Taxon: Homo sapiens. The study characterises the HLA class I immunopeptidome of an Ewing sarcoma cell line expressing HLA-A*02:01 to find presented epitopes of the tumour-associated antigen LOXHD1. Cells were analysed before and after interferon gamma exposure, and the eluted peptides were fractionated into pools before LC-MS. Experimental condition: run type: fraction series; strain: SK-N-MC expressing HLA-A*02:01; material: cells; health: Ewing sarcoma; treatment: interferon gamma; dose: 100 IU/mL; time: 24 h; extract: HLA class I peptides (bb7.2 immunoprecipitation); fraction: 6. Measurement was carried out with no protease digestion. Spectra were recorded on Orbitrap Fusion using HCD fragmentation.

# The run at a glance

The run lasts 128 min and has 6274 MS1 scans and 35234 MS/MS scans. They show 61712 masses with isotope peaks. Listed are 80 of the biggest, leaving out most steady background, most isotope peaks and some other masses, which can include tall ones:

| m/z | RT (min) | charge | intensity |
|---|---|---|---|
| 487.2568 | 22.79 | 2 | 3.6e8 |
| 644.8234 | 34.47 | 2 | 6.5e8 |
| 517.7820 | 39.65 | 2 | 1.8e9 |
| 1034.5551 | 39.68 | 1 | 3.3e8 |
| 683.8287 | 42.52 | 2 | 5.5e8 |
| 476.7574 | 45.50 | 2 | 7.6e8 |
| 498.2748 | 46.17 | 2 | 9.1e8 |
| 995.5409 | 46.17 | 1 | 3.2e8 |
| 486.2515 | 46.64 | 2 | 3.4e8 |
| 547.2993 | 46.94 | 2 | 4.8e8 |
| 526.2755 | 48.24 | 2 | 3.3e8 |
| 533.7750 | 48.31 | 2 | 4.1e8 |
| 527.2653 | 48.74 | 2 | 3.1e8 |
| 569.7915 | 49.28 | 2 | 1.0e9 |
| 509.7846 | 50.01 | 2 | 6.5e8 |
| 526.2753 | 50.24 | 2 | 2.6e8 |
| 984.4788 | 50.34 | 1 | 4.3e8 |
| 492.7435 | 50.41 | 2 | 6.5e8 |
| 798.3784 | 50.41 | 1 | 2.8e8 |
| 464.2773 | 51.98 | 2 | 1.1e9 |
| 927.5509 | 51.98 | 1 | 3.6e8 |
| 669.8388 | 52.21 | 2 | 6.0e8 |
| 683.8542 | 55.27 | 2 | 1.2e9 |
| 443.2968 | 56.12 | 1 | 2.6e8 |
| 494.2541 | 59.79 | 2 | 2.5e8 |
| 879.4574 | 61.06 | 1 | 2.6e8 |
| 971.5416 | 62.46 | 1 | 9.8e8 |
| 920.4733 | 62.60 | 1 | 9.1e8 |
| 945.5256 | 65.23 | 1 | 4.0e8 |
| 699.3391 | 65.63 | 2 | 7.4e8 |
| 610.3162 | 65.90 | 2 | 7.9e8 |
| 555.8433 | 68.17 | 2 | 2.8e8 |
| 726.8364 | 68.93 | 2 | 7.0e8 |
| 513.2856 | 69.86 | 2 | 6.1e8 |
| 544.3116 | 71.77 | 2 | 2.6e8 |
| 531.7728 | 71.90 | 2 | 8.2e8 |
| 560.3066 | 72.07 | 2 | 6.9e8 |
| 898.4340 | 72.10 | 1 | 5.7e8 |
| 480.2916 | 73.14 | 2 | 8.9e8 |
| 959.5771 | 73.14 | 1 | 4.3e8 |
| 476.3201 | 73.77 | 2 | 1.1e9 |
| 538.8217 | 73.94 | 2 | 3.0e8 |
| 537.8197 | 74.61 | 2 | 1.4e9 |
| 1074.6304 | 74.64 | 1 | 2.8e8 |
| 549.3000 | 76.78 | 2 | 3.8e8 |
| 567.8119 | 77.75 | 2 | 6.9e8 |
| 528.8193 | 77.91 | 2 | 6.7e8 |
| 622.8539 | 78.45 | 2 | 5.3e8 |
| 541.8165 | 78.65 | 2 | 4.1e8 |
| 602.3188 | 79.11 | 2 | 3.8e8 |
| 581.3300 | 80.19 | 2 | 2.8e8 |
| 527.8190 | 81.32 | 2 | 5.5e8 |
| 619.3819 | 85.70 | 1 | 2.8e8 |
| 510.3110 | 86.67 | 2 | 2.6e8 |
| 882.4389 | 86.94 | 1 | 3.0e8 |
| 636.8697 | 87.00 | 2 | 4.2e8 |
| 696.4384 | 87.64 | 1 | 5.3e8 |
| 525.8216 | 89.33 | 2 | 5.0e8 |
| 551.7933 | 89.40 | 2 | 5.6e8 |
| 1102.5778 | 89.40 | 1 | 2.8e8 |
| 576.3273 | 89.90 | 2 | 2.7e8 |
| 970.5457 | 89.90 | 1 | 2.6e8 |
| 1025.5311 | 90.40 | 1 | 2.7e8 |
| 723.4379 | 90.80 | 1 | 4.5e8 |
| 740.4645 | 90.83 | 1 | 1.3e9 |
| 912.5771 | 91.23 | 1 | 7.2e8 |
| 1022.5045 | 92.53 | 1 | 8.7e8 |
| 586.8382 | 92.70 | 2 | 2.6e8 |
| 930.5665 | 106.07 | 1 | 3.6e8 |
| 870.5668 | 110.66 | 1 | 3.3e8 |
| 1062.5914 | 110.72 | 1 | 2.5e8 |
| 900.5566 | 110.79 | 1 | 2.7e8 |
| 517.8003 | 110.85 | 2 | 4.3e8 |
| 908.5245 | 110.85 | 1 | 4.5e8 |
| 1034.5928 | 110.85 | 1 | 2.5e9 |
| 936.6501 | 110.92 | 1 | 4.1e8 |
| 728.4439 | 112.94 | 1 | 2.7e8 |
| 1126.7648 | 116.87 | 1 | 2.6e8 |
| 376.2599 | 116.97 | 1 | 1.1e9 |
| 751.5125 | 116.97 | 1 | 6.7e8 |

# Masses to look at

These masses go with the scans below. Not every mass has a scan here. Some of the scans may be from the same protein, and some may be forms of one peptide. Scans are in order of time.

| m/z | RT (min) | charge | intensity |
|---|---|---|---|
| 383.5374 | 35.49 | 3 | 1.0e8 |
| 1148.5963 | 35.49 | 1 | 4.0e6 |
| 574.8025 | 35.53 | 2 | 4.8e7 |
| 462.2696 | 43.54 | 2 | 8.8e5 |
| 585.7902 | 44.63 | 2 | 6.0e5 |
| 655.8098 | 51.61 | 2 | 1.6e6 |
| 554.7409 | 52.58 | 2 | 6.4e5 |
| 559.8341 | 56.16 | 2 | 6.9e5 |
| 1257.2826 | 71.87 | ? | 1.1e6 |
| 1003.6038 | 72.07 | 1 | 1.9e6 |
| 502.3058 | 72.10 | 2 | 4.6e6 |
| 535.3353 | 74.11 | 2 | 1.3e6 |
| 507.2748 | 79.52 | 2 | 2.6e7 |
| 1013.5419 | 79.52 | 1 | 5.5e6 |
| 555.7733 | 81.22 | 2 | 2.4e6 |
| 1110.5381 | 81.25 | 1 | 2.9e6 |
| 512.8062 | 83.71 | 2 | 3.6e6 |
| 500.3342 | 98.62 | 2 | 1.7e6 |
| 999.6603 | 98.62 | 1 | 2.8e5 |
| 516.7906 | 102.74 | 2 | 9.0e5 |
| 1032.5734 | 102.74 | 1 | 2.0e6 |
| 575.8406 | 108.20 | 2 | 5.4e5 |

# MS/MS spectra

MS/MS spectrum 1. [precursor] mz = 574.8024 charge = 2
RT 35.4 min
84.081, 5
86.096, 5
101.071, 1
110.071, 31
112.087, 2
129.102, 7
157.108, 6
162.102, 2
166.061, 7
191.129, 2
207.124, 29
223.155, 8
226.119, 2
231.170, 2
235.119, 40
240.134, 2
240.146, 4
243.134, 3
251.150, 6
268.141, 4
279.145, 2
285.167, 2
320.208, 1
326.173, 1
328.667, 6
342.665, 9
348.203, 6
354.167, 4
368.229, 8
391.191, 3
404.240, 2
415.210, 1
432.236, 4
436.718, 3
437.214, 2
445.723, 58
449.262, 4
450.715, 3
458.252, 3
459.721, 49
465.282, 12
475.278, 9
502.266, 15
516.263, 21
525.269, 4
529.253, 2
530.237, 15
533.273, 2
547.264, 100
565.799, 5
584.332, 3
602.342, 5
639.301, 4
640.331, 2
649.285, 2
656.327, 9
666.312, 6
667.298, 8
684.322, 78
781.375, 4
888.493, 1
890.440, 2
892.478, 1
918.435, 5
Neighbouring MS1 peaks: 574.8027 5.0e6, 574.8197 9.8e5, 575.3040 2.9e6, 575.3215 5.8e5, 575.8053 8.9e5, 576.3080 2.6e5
Interpretation: RQFDHPHIV
Confidence in the match: confident
Other possibilities: none close
From: Focal adhesion kinase 1 (PTK2, Q05397)
Fragment assignments: 86.096 = L/I immonium | 101.071 = Q immonium | 110.071 = H immonium | 112.087 = R-NH3 immonium | 207.124 = int. HP-CO | 223.155 = int. HI-CO | 231.170 = y2 | 235.119 = int. HP | 251.150 = int. HI | 268.141 = b2-NH3 | 285.167 = b2 | 342.665 = b5^2 | 348.203 = int. PHI | 368.229 = y3 | 391.191 = b6^2 | 404.240 = a3 | 415.210 = b3-NH3 | 432.236 = b3 | 450.715 = b7-H2O^2 | 459.721 = b7^2 | 465.282 = y4 | 516.263 = b8^2 | 529.253 = b4-H2O | 530.237 = b4-NH3 | 547.264 = b4 | 565.799 = precursor-H2O^2 | 602.342 = y5 | 656.327 = a5 | 666.312 = b5-H2O | 667.298 = b5-NH3 | 684.322 = b5 | 781.375 = b6 | 890.440 = a7 | 918.435 = b7

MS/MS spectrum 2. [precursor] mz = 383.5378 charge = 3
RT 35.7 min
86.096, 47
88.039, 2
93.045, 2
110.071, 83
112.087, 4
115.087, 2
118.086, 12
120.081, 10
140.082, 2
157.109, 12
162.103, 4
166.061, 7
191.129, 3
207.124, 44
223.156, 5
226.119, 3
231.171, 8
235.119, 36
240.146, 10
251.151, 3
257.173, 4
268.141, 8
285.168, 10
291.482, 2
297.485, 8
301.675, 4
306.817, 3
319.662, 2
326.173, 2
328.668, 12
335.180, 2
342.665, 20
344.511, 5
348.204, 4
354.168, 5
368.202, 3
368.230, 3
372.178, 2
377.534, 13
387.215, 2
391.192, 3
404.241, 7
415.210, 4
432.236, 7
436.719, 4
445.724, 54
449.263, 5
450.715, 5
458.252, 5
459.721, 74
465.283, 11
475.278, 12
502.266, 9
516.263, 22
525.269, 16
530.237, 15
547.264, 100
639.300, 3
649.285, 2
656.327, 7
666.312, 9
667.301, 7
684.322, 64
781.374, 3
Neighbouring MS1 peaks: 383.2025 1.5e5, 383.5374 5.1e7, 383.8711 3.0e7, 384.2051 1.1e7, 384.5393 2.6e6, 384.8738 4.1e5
The same neutral mass as scan 1, in a different charge state and at about the same time. Recurring here: scan 1's b5^2, b6, b6^2, b7^2, b8^2, y2, y3 and y4.
Interpretation: RQFDHPHIV
Confidence in the match: confident
Other possibilities: none close
From: Focal adhesion kinase 1 (PTK2, Q05397)
Fragment assignments: 86.096 = L/I immonium | 88.039 = D immonium | 110.071 = H immonium | 112.087 = R-NH3 immonium | 118.086 = y1 | 120.081 = F immonium | 207.124 = int. HP-CO | 223.156 = int. HI-CO | 231.171 = y2 | 235.119 = int. HP | 251.151 = int. HI | 257.173 = a2 | 268.141 = b2-NH3 | 285.168 = b2 | 301.675 = y5^2 | 342.665 = b5^2 | 348.204 = int. PHI | 368.230 = y3 | 372.178 = int. HPH | 377.534 = precursor-H2O^3 | 391.192 = b6^2 | 404.241 = a3 | 415.210 = b3-NH3 | 432.236 = b3 | 450.715 = b7-H2O^2 | 459.721 = b7^2 | 465.283 = y4 | 516.263 = b8^2 | 530.237 = b4-NH3 | 547.264 = b4 | 656.327 = a5 | 666.312 = b5-H2O | 667.301 = b5-NH3 | 684.322 = b5 | 781.374 = b6

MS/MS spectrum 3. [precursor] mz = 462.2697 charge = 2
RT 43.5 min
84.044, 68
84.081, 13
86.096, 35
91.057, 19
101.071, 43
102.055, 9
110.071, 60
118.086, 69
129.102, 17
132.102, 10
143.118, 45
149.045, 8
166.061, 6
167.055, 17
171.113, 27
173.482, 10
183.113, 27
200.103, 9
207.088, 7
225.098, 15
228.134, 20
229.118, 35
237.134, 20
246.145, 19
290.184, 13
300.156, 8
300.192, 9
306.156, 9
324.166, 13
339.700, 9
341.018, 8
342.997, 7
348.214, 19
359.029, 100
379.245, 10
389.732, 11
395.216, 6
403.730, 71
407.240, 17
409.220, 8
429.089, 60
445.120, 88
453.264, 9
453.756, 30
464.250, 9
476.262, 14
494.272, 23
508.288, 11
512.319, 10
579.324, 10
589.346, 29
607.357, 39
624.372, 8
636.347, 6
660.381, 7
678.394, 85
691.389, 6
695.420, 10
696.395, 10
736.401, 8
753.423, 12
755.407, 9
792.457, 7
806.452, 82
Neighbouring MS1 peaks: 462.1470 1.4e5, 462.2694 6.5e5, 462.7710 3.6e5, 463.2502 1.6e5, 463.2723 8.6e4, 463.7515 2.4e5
Interpretation: SLVHAVAGAV
Confidence in the match: probable
Other possibilities: none close
From: Peroxisomal membrane protein PMP34 (SLC25A17, O43808)
Fragment assignments: 86.096 = L/I immonium | 110.071 = H immonium | 118.086 = y1 | 171.113 = y2-H2O | 183.113 = b2-H2O | 200.103 = int. AGA | 228.134 = y3-H2O | 246.145 = y3 | 300.192 = b3 | 339.700 = b7^2 | 403.730 = b9^2 | 407.240 = int. VHAV | 453.264 = precursor-H2O^2 | 453.756 = precursor-NH3^2 | 508.288 = b5 | 589.346 = b6-H2O | 607.357 = b6 | 660.381 = b7-H2O | 678.394 = b7 | 806.452 = b9

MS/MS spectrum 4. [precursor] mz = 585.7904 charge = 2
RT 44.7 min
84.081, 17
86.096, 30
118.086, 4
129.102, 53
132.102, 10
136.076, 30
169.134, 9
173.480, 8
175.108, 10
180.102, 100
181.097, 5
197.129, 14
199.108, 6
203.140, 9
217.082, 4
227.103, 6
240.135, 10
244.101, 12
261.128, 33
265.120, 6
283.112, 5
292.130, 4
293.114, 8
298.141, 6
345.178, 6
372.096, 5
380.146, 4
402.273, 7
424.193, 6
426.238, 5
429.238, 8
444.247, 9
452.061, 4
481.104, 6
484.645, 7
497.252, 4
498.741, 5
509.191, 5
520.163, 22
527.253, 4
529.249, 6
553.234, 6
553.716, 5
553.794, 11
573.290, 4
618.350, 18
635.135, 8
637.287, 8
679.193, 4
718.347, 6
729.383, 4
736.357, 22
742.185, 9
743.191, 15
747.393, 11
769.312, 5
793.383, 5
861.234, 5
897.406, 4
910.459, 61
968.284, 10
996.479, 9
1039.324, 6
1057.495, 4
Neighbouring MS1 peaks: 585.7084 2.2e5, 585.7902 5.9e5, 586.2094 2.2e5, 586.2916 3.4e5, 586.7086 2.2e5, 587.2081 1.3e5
Interpretation: LM(ox)YESEKVGV
Confidence in the match: confident
Other possibilities: none close
From: Synaptosomal-associated protein 29 (SNAP29, O95721)
Fragment assignments: 84.081 = K-NH3 immonium | 86.096 = L/I immonium | 118.086 = y1 | 136.076 = Y immonium | 175.108 = y2 | 197.129 = b2-CH4SO | 261.128 = b2 | 345.178 = int. SEK | 380.146 = int. YES | 402.273 = y4 | 424.193 = b3 | 444.247 = int. SEKV | 497.252 = y9-CH4SO^2 | 498.741 = b8^2 | 509.191 = int. YESE | 527.253 = b9^2 | 529.249 = y9^2 | 553.234 = b4 | 553.794 = precursor-CH4SO^2 | 618.350 = y6 | 729.383 = y7-H2O | 747.393 = y7 | 769.312 = b6 | 897.406 = b7 | 910.459 = y8 | 996.479 = b8 | 1057.495 = y9

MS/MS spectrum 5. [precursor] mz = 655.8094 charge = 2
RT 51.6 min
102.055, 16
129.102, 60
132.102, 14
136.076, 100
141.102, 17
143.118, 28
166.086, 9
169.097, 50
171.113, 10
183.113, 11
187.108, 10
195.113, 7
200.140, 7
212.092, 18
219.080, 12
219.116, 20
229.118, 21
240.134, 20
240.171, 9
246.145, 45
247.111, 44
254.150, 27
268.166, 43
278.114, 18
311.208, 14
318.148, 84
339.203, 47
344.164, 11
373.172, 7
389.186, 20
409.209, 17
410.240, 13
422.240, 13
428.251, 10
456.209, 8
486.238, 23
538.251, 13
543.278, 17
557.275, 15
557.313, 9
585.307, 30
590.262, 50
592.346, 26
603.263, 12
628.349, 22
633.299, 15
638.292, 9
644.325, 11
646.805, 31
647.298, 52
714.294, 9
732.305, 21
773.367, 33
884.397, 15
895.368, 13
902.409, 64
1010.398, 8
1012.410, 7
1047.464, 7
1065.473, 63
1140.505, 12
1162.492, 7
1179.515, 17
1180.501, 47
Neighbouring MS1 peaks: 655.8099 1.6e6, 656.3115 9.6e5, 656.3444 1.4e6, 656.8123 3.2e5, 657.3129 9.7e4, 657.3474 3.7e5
Interpretation: GIKEDTEEYNL
Confidence in the match: confident
Other possibilities: none close
From: Heterogeneous nuclear ribonucleoprotein A3 (HNRNPA3, P51991)
Fragment assignments: 102.055 = E immonium | 132.102 = y1 | 136.076 = Y immonium | 143.118 = a2 | 171.113 = b2 | 229.118 = y2-NH3 | 246.145 = y2 | 278.114 = int. YN | 373.172 = int. KED | 409.209 = y3 | 410.240 = b4-H2O | 428.251 = b4 | 538.251 = y4 | 543.278 = b5 | 590.262 = b10^2 | 644.325 = b6 | 646.805 = precursor-H2O^2 | 647.298 = precursor-NH3^2 | 773.367 = b7 | 884.397 = b8-H2O | 902.409 = b8 | 1012.410 = y8 | 1047.464 = b9-H2O | 1065.473 = b9 | 1140.505 = y9 | 1162.492 = b10-NH3 | 1179.515 = b10

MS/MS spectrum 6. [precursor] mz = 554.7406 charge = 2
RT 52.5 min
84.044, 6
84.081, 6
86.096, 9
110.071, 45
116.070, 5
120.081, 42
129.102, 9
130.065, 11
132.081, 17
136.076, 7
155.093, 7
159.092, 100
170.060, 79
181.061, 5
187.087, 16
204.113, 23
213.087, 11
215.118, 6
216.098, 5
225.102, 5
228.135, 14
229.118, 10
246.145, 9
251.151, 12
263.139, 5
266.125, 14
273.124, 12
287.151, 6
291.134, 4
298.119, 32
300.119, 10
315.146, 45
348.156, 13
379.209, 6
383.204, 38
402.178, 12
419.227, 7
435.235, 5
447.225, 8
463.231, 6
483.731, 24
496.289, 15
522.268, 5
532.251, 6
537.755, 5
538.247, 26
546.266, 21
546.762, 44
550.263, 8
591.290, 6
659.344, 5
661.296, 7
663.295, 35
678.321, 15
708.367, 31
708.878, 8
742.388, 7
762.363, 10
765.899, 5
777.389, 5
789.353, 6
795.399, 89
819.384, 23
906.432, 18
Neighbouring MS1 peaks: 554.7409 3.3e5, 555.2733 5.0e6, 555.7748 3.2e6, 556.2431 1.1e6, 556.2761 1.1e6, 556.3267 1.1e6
Interpretation: none found
A peptide near this m/z would explain some peaks: WQSPDIHQV/2 at m/z 555.27, with 246.145 = y2 | 315.146 = b2 | 383.204 = y3 | 402.178 = b3 | 496.289 = y4 | 708.367 = y6 | 795.399 = y7

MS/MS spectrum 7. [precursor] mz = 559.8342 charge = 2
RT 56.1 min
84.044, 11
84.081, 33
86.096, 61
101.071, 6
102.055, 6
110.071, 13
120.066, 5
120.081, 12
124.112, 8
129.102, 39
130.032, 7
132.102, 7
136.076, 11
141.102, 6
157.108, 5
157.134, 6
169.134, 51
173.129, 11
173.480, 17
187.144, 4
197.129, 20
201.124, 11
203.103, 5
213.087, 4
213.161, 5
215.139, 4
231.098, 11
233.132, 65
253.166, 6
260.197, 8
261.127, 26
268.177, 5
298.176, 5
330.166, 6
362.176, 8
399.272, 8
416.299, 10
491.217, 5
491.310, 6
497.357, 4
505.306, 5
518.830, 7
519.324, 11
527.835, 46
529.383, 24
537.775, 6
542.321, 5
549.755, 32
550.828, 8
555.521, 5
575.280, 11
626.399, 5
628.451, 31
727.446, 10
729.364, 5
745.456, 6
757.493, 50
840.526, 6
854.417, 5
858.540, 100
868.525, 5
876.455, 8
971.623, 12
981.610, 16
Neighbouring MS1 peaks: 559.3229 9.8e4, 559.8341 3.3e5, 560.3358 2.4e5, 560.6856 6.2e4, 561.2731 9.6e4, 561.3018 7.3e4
Interpretation: M(ox)LTEVLRKL
Confidence in the match: confident
Other possibilities: none close
From: Intraflagellar transport protein 70B (IFT70B, Q8N4P2)
Fragment assignments: 84.044 = E-H2O immonium | 84.081 = K-NH3 immonium | 86.096 = L/I immonium | 102.055 = E immonium | 132.102 = y1 | 187.144 = int. LT-CO | 197.129 = b2-CH4SO | 203.103 = int. TE-CO | 213.087 = int. TE-H2O | 213.161 = int. VL | 215.139 = int. LT | 231.098 = int. TE | 233.132 = a2 | 260.197 = y2 | 261.127 = b2 | 298.176 = b3-CH4SO | 330.166 = int. TEV | 362.176 = b3 | 399.272 = y3-NH3 | 416.299 = y3 | 491.217 = b4 | 497.357 = int. VLRK | 527.835 = precursor-CH4SO^2 | 529.383 = y4 | 550.828 = precursor-H2O^2 | 628.451 = y5 | 757.493 = y6 | 840.526 = y7-H2O | 858.540 = y7 | 971.623 = y8

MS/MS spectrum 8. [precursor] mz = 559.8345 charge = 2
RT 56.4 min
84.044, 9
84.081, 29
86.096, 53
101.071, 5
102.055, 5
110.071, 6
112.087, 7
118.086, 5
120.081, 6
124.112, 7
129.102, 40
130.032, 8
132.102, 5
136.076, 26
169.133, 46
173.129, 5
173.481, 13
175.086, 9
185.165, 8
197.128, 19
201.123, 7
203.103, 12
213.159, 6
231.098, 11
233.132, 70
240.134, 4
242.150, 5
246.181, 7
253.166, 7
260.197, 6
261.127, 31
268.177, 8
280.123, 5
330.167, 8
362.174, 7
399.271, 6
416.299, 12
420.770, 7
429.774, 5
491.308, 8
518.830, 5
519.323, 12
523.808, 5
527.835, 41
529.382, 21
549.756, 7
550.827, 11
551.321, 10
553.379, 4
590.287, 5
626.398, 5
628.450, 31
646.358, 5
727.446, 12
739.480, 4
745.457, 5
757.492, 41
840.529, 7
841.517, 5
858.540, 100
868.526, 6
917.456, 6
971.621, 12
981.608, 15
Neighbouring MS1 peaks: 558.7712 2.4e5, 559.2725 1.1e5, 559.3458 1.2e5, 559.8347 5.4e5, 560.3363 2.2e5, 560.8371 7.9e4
The same precursor as scan 7 and at about the same time. The peaks in common include that scan's y1, y2, y3, y4, y5, y6, y7 and y8.
Interpretation: M(ox)LTEVLRKL
Confidence in the match: confident
Other possibilities: none close
From: Intraflagellar transport protein 70B (IFT70B, Q8N4P2)
Fragment assignments: 84.044 = E-H2O immonium | 84.081 = K-NH3 immonium | 86.096 = L/I immonium | 102.055 = E immonium | 112.087 = R-NH3 immonium | 132.102 = y1 | 185.165 = int. VL-CO | 197.128 = b2-CH4SO | 203.103 = int. TE-CO | 213.159 = int. VL | 231.098 = int. TE | 233.132 = a2 | 260.197 = y2 | 261.127 = b2 | 330.167 = int. TEV | 362.174 = b3 | 399.271 = y3-NH3 | 416.299 = y3 | 420.770 = y7-H2O^2 | 429.774 = y7^2 | 527.835 = precursor-CH4SO^2 | 529.382 = y4 | 550.827 = precursor-H2O^2 | 551.321 = precursor-NH3^2 | 590.287 = b5 | 628.450 = y5 | 739.480 = y6-H2O | 757.492 = y6 | 840.529 = y7-H2O | 841.517 = y7-NH3 | 858.540 = y7 | 971.621 = y8

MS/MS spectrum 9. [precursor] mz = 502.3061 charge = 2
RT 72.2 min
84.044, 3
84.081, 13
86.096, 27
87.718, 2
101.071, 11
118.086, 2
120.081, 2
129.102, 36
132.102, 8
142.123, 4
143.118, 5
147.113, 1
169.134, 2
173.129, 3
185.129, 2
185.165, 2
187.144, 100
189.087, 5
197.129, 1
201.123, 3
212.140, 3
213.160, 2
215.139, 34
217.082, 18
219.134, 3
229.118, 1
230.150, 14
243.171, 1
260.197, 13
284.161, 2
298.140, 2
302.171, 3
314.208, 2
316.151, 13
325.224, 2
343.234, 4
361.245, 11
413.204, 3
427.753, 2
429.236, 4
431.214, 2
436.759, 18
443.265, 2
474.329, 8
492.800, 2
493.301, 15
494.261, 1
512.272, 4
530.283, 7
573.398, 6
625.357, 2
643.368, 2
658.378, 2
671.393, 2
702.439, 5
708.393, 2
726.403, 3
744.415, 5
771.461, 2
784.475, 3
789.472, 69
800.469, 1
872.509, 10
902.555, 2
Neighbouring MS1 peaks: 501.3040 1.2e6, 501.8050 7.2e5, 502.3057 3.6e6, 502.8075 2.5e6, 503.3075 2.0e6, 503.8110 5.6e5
Interpretation: TLSEVLTKI
Confidence in the match: confident
Other possibilities: none close
From: Little elongation complex subunit 1 (ICE1, Q9Y2F5)
Fragment assignments: 84.044 = E-H2O immonium | 84.081 = K-NH3 immonium | 86.096 = L/I immonium | 132.102 = y1 | 173.129 = int. LS-CO | 185.165 = int. VL-CO | 187.144 = a2 | 189.087 = int. SE-CO | 197.129 = b2-H2O | 201.123 = int. LS | 212.140 = int. TK-H2O | 213.160 = int. VL | 215.139 = b2 | 217.082 = int. SE | 229.118 = int. EV | 230.150 = int. TK | 243.171 = y2-NH3 | 260.197 = y2 | 284.161 = b3-H2O | 298.140 = int. SEV-H2O | 302.171 = b3 | 314.208 = int. VLT | 316.151 = int. SEV | 343.234 = y3-H2O | 361.245 = y3 | 413.204 = b4-H2O | 427.753 = b8-H2O^2 | 429.236 = int. LSEV | 431.214 = b4 | 436.759 = b8^2 | 443.265 = y8-NH3^2 | 474.329 = y4 | 493.301 = precursor-H2O^2 | 512.272 = b5-H2O | 530.283 = b5 | 573.398 = y5 | 625.357 = b6-H2O | 643.368 = b6 | 702.439 = y6 | 726.403 = b7-H2O | 744.415 = b7 | 771.461 = y7-H2O | 789.472 = y7 | 872.509 = b8 | 902.555 = y8

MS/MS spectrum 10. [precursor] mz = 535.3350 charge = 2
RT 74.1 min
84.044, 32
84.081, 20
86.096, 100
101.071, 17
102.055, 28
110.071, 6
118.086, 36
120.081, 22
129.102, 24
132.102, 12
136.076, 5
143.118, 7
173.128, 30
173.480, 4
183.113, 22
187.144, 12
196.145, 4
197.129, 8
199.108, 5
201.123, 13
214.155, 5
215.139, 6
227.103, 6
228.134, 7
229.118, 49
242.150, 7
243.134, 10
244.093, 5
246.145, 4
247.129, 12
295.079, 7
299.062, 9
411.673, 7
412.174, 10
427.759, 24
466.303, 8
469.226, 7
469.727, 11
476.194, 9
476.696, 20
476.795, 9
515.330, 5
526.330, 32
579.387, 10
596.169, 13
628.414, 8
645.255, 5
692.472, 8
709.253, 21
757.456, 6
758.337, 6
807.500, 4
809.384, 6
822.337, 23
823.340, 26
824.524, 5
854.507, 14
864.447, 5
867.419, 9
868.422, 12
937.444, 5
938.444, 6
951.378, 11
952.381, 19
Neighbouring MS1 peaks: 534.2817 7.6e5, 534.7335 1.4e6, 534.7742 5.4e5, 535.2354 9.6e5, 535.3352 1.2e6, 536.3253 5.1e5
Interpretation: QLKILLDQV
Confidence in the match: probable
Other possibilities: none close
From: Mitochondrial import receptor subunit TOM70 (TOMM70, O94826)
Fragment assignments: 84.044 = Q-NH3 immonium | 84.081 = K-NH3 immonium | 86.096 = L/I immonium | 101.071 = a1 | 118.086 = y1 | 214.155 = a2 | 228.134 = y2-H2O | 229.118 = y2-NH3 | 242.150 = b2 | 246.145 = y2 | 466.303 = b4-NH3 | 476.795 = b8^2 | 526.330 = precursor-H2O^2 | 579.387 = b5-NH3 | 692.472 = b6-NH3 | 807.500 = b7-NH3 | 824.524 = b7
Probable second peptide in the scan: TLPELVQRL/2 at m/z 534.82, with 132.102 = y1 | 215.139 = b2 | 515.330 = y4 | 628.414 = y5 | 757.456 = y6 | 854.507 = y7

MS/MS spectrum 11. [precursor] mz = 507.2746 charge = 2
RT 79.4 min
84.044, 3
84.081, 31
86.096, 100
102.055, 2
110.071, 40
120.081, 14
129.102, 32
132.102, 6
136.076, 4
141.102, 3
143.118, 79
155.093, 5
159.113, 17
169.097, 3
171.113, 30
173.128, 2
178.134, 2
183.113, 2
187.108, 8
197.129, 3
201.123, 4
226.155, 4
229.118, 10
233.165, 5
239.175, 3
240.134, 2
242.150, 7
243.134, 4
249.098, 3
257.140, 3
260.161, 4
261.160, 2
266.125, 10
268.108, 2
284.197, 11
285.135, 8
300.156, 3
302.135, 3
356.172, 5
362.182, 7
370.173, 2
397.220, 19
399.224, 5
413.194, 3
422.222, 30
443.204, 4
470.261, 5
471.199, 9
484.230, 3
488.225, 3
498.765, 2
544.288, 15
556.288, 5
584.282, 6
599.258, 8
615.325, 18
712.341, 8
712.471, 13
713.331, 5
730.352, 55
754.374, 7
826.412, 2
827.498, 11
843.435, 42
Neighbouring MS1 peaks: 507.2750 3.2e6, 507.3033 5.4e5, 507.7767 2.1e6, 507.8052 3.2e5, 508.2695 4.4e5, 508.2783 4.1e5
Interpretation: GIIDAFHQI
Confidence in the match: confident
Other possibilities: none close
From: Peroxisomal membrane protein PMP34 (SLC25A17, O43808)
Fragment assignments: 84.044 = Q-NH3 immonium | 86.096 = L/I immonium | 110.071 = H immonium | 120.081 = F immonium | 132.102 = y1 | 143.118 = a2 | 171.113 = b2 | 201.123 = int. ID-CO | 229.118 = int. ID | 242.150 = y2-H2O | 243.134 = y2-NH3 | 257.140 = int. FH-CO | 260.161 = y2 | 266.125 = int. HQ | 284.197 = b3 | 285.135 = int. FH | 300.156 = int. IDA | 356.172 = int. AFH | 397.220 = y3 | 399.224 = b4 | 413.194 = int. FHQ | 422.222 = y7^2 | 470.261 = b5 | 471.199 = int. DAFH | 484.230 = int. AFHQ | 498.765 = precursor-NH3^2 | 544.288 = y4 | 615.325 = y5 | 712.341 = y6-H2O | 713.331 = y6-NH3 | 730.352 = y6 | 826.412 = y7-NH3 | 843.435 = y7

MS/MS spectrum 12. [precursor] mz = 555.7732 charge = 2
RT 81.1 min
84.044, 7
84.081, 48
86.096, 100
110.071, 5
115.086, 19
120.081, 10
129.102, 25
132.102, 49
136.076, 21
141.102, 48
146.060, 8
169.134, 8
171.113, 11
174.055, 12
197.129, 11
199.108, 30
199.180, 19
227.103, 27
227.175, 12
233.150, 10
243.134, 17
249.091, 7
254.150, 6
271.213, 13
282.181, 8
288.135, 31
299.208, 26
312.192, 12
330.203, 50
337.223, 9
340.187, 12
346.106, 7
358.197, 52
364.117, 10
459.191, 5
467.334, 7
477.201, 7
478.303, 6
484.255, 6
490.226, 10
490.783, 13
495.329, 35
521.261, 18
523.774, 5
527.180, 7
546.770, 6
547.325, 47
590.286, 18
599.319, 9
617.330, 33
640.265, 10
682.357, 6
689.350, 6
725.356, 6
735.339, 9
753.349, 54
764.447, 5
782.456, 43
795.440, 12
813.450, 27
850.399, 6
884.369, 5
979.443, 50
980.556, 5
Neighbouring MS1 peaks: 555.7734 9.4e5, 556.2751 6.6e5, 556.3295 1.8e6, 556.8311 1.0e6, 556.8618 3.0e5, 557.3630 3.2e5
Interpretation: ILDTM(ox)YPEL
Confidence in the match: confident
Other possibilities: none close
From: Little elongation complex subunit 1 (ICE1, Q9Y2F5)
Fragment assignments: 84.044 = E-H2O immonium | 86.096 = L/I immonium | 132.102 = y1 | 136.076 = Y immonium | 199.180 = a2 | 227.175 = b2 | 243.134 = y2-H2O | 340.187 = y3-H2O | 346.106 = int. DTM(ox)-H2O | 358.197 = y3 | 364.117 = int. DTM(ox) | 477.201 = int. LDTM(ox) | 521.261 = y4 | 523.774 = precursor-CH4SO^2 | 527.180 = int. DTM(ox)Y | 546.770 = precursor-H2O^2 | 590.286 = b5 | 689.350 = b6-CH4SO | 725.356 = a6 | 735.339 = b6-H2O | 753.349 = b6 | 850.399 = b7 | 884.369 = y7 | 979.443 = b8

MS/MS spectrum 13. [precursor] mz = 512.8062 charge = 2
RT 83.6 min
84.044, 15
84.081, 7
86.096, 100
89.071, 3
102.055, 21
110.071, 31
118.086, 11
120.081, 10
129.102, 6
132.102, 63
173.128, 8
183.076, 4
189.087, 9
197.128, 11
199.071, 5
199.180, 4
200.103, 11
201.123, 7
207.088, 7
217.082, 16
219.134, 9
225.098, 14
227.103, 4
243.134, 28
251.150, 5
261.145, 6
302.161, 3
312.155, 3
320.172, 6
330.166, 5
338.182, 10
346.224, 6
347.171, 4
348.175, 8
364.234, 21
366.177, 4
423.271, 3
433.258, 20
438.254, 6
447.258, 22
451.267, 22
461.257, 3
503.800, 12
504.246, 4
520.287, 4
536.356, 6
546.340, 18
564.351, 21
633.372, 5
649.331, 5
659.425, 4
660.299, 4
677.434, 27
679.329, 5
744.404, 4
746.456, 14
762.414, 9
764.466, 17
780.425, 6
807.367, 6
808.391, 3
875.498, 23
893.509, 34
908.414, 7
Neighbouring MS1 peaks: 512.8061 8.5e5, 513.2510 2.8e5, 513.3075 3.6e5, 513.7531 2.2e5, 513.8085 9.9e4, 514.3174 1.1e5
Interpretation: LLHSILSEL
Confidence in the match: confident
Other possibilities: none close
From: Little elongation complex subunit 1 (ICE1, Q9Y2F5)
Fragment assignments: 84.044 = E-H2O immonium | 86.096 = L/I immonium | 102.055 = E immonium | 110.071 = H immonium | 132.102 = y1 | 173.128 = int. SI-CO | 189.087 = int. SE-CO | 199.071 = int. SE-H2O | 199.180 = a2 | 201.123 = int. SI | 207.088 = int. HS-H2O | 217.082 = int. SE | 225.098 = int. HS | 243.134 = y2-H2O | 251.150 = int. LH | 261.145 = y2 | 320.172 = int. LHS-H2O | 330.166 = y3-H2O | 338.182 = int. LHS | 346.224 = b3-H2O | 348.175 = y3 | 364.234 = b3 | 423.271 = a4 | 433.258 = b4-H2O | 438.254 = b8-H2O^2 | 447.258 = b8^2 | 451.267 = b4 | 461.257 = y4 | 503.800 = precursor-H2O^2 | 536.356 = a5 | 546.340 = b5-H2O | 564.351 = b5 | 659.425 = b6-H2O | 677.434 = b6 | 746.456 = b7-H2O | 764.466 = b7 | 780.425 = y7-H2O | 875.498 = b8-H2O | 893.509 = b8

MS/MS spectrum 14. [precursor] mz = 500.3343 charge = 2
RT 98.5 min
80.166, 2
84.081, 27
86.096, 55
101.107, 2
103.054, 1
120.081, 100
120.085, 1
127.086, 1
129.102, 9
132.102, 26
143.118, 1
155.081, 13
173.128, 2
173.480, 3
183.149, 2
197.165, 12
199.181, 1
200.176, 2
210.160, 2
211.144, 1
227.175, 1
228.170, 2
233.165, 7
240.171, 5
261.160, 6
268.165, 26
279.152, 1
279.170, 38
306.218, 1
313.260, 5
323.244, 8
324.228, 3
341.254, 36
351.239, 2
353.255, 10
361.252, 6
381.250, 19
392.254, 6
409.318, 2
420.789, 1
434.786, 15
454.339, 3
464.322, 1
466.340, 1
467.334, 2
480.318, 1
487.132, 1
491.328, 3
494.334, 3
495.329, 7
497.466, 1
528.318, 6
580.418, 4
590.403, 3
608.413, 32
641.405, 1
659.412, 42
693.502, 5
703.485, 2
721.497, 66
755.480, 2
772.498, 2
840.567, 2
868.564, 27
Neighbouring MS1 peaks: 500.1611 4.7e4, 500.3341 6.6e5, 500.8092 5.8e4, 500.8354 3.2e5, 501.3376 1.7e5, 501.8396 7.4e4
Interpretation: KVLPGILFL
Confidence in the match: confident
Other possibilities: none close
From: Interleukin-27 receptor subunit alpha (IL27RA, Q6UWB1)
Fragment assignments: 84.081 = K-NH3 immonium | 86.096 = L/I immonium | 101.107 = a1 | 120.081 = F immonium | 127.086 = int. PG-CO | 132.102 = y1 | 155.081 = int. PG | 199.181 = int. IL-CO | 200.176 = a2 | 210.160 = b2-H2O | 211.144 = b2-NH3 | 227.175 = int. IL | 228.170 = b2 | 261.160 = y2-H2O | 268.165 = int. LPG | 279.170 = y2 | 313.260 = a3 | 323.244 = b3-H2O | 324.228 = b3-NH3 | 341.254 = b3 | 361.252 = b7^2 | 381.250 = int. LPGI | 392.254 = y3 | 434.786 = b8^2 | 467.334 = a5 | 491.328 = precursor-H2O^2 | 495.329 = b5 | 528.318 = int. PGILF | 580.418 = a6 | 590.403 = b6-H2O | 608.413 = b6 | 659.412 = y6 | 693.502 = a7 | 703.485 = b7-H2O | 721.497 = b7 | 772.498 = y7 | 840.567 = a8 | 868.564 = b8

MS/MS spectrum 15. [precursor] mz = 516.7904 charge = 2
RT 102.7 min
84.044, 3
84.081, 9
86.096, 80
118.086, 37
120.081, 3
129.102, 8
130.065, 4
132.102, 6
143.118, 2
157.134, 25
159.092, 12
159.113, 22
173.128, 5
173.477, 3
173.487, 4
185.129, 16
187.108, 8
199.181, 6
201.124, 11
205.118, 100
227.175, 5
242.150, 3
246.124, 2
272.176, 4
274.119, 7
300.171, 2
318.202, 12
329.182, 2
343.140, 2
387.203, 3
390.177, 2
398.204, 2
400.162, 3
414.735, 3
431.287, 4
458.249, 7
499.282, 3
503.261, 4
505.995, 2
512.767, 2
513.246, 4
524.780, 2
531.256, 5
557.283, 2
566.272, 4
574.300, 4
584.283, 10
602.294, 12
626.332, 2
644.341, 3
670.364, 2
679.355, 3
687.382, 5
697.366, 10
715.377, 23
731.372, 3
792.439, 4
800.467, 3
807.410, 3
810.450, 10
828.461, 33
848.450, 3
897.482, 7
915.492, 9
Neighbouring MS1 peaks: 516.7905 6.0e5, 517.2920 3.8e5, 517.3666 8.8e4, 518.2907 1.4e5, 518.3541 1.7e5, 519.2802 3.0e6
Interpretation: ALGSSWIISV
Confidence in the match: confident
Other possibilities: none close
From: Focal adhesion kinase 1 (PTK2, Q05397)
Fragment assignments: 86.096 = L/I immonium | 118.086 = y1 | 157.134 = a2 | 159.092 = W immonium | 173.128 = int. IS-CO | 185.129 = b2 | 187.108 = y2-H2O | 199.181 = int. II-CO | 201.124 = int. IS | 205.118 = y2 | 227.175 = int. II | 242.150 = b3 | 246.124 = int. SW-CO | 272.176 = int. WI-CO | 274.119 = int. SW | 300.171 = int. WI | 318.202 = y3 | 329.182 = b4 | 387.203 = int. SWI | 398.204 = b5-H2O | 431.287 = y4 | 574.300 = a6 | 584.283 = b6-H2O | 602.294 = b6 | 687.382 = a7 | 697.366 = b7-H2O | 715.377 = b7 | 800.467 = a8 | 810.450 = b8-H2O | 828.461 = b8 | 848.450 = y8 | 897.482 = b9-H2O | 915.492 = b9

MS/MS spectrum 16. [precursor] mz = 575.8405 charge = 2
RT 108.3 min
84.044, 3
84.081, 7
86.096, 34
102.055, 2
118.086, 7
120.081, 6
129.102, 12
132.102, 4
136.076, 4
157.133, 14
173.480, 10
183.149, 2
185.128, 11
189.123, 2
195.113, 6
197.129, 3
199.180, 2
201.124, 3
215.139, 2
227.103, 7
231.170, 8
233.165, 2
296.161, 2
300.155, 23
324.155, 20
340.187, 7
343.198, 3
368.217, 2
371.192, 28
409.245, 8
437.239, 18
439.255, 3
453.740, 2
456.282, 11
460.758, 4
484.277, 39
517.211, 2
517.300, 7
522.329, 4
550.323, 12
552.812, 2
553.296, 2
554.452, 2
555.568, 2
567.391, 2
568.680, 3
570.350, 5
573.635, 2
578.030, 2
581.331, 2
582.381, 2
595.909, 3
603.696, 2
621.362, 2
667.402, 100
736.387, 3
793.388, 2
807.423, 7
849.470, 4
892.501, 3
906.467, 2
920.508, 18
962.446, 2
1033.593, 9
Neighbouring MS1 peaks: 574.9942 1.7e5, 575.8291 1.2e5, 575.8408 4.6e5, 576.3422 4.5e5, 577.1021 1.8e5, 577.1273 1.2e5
Interpretation: ALDALPPELLV
Confidence in the match: confident
Other possibilities: none close
From: F-box only protein 17 (FBXO17, Q96EF6)
Fragment assignments: 84.044 = E-H2O immonium | 86.096 = L/I immonium | 102.055 = E immonium | 118.086 = y1 | 157.133 = a2 | 185.128 = b2 | 195.113 = int. PP | 227.103 = int. PE | 231.170 = y2 | 300.155 = b3 | 324.155 = int. PPE | 340.187 = int. PEL | 343.198 = a4 | 371.192 = b4 | 437.239 = int. LPPE | 456.282 = a5 | 484.277 = b5 | 550.323 = int. PPELL | 570.350 = y5 | 581.331 = b6 | 667.402 = y6 | 807.423 = b8 | 920.508 = b9 | 1033.593 = b10

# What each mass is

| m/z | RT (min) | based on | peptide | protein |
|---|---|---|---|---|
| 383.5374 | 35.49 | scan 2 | RQFDHPHIV | PTK2 |
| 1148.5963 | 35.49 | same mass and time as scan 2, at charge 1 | RQFDHPHIV | PTK2 |
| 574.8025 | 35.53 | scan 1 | RQFDHPHIV | PTK2 |
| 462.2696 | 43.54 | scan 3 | SLVHAVAGAV | SLC25A17 |
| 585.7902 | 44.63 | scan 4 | LM(ox)YESEKVGV | SNAP29 |
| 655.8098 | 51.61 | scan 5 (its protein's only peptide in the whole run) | GIKEDTEEYNL | HNRNPA3 (rests on one peptide) |
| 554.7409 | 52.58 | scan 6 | unknown | - |
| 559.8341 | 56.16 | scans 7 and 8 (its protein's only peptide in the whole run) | M(ox)LTEVLRKL | IFT70B (rests on one peptide) |
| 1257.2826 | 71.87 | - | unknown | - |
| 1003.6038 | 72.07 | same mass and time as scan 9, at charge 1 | TLSEVLTKI | ICE1 |
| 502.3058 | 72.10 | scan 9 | TLSEVLTKI | ICE1 |
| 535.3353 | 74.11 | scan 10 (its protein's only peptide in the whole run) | QLKILLDQV | TOMM70 (rests on one peptide) |
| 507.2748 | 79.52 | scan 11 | GIIDAFHQI | SLC25A17 |
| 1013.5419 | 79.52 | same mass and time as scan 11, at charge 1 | GIIDAFHQI | SLC25A17 |
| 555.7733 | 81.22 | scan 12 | ILDTM(ox)YPEL | ICE1 |
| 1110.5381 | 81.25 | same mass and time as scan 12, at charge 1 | ILDTM(ox)YPEL | ICE1 |
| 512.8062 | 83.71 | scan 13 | LLHSILSEL | ICE1 |
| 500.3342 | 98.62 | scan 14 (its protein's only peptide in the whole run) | KVLPGILFL | IL27RA (rests on one peptide) |
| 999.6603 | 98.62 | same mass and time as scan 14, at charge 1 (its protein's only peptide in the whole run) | KVLPGILFL | IL27RA (rests on one peptide) |
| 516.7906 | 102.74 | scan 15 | ALGSSWIISV | PTK2 |
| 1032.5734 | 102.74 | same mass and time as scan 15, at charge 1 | ALGSSWIISV | PTK2 |
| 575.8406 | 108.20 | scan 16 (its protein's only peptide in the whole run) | ALDALPPELLV | FBXO17 (rests on one peptide) |

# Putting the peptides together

- Scans 1, 2 and 15: 2 peptides of Focal adhesion kinase 1 (PTK2, Q05397). These scans cover residues 261-270 and 476-484 of its 1052 residues.
- Scans 3 and 11: 2 peptides of Peroxisomal membrane protein PMP34 (SLC25A17, O43808). These scans cover residues 9-18 and 148-156 of its 307 residues.
- Scans 9, 12 and 13: 3 peptides of Little elongation complex subunit 1 (ICE1, Q9Y2F5). These scans cover residues 1258-1266, 1751-1759 and 1970-1978 of its 2266 residues.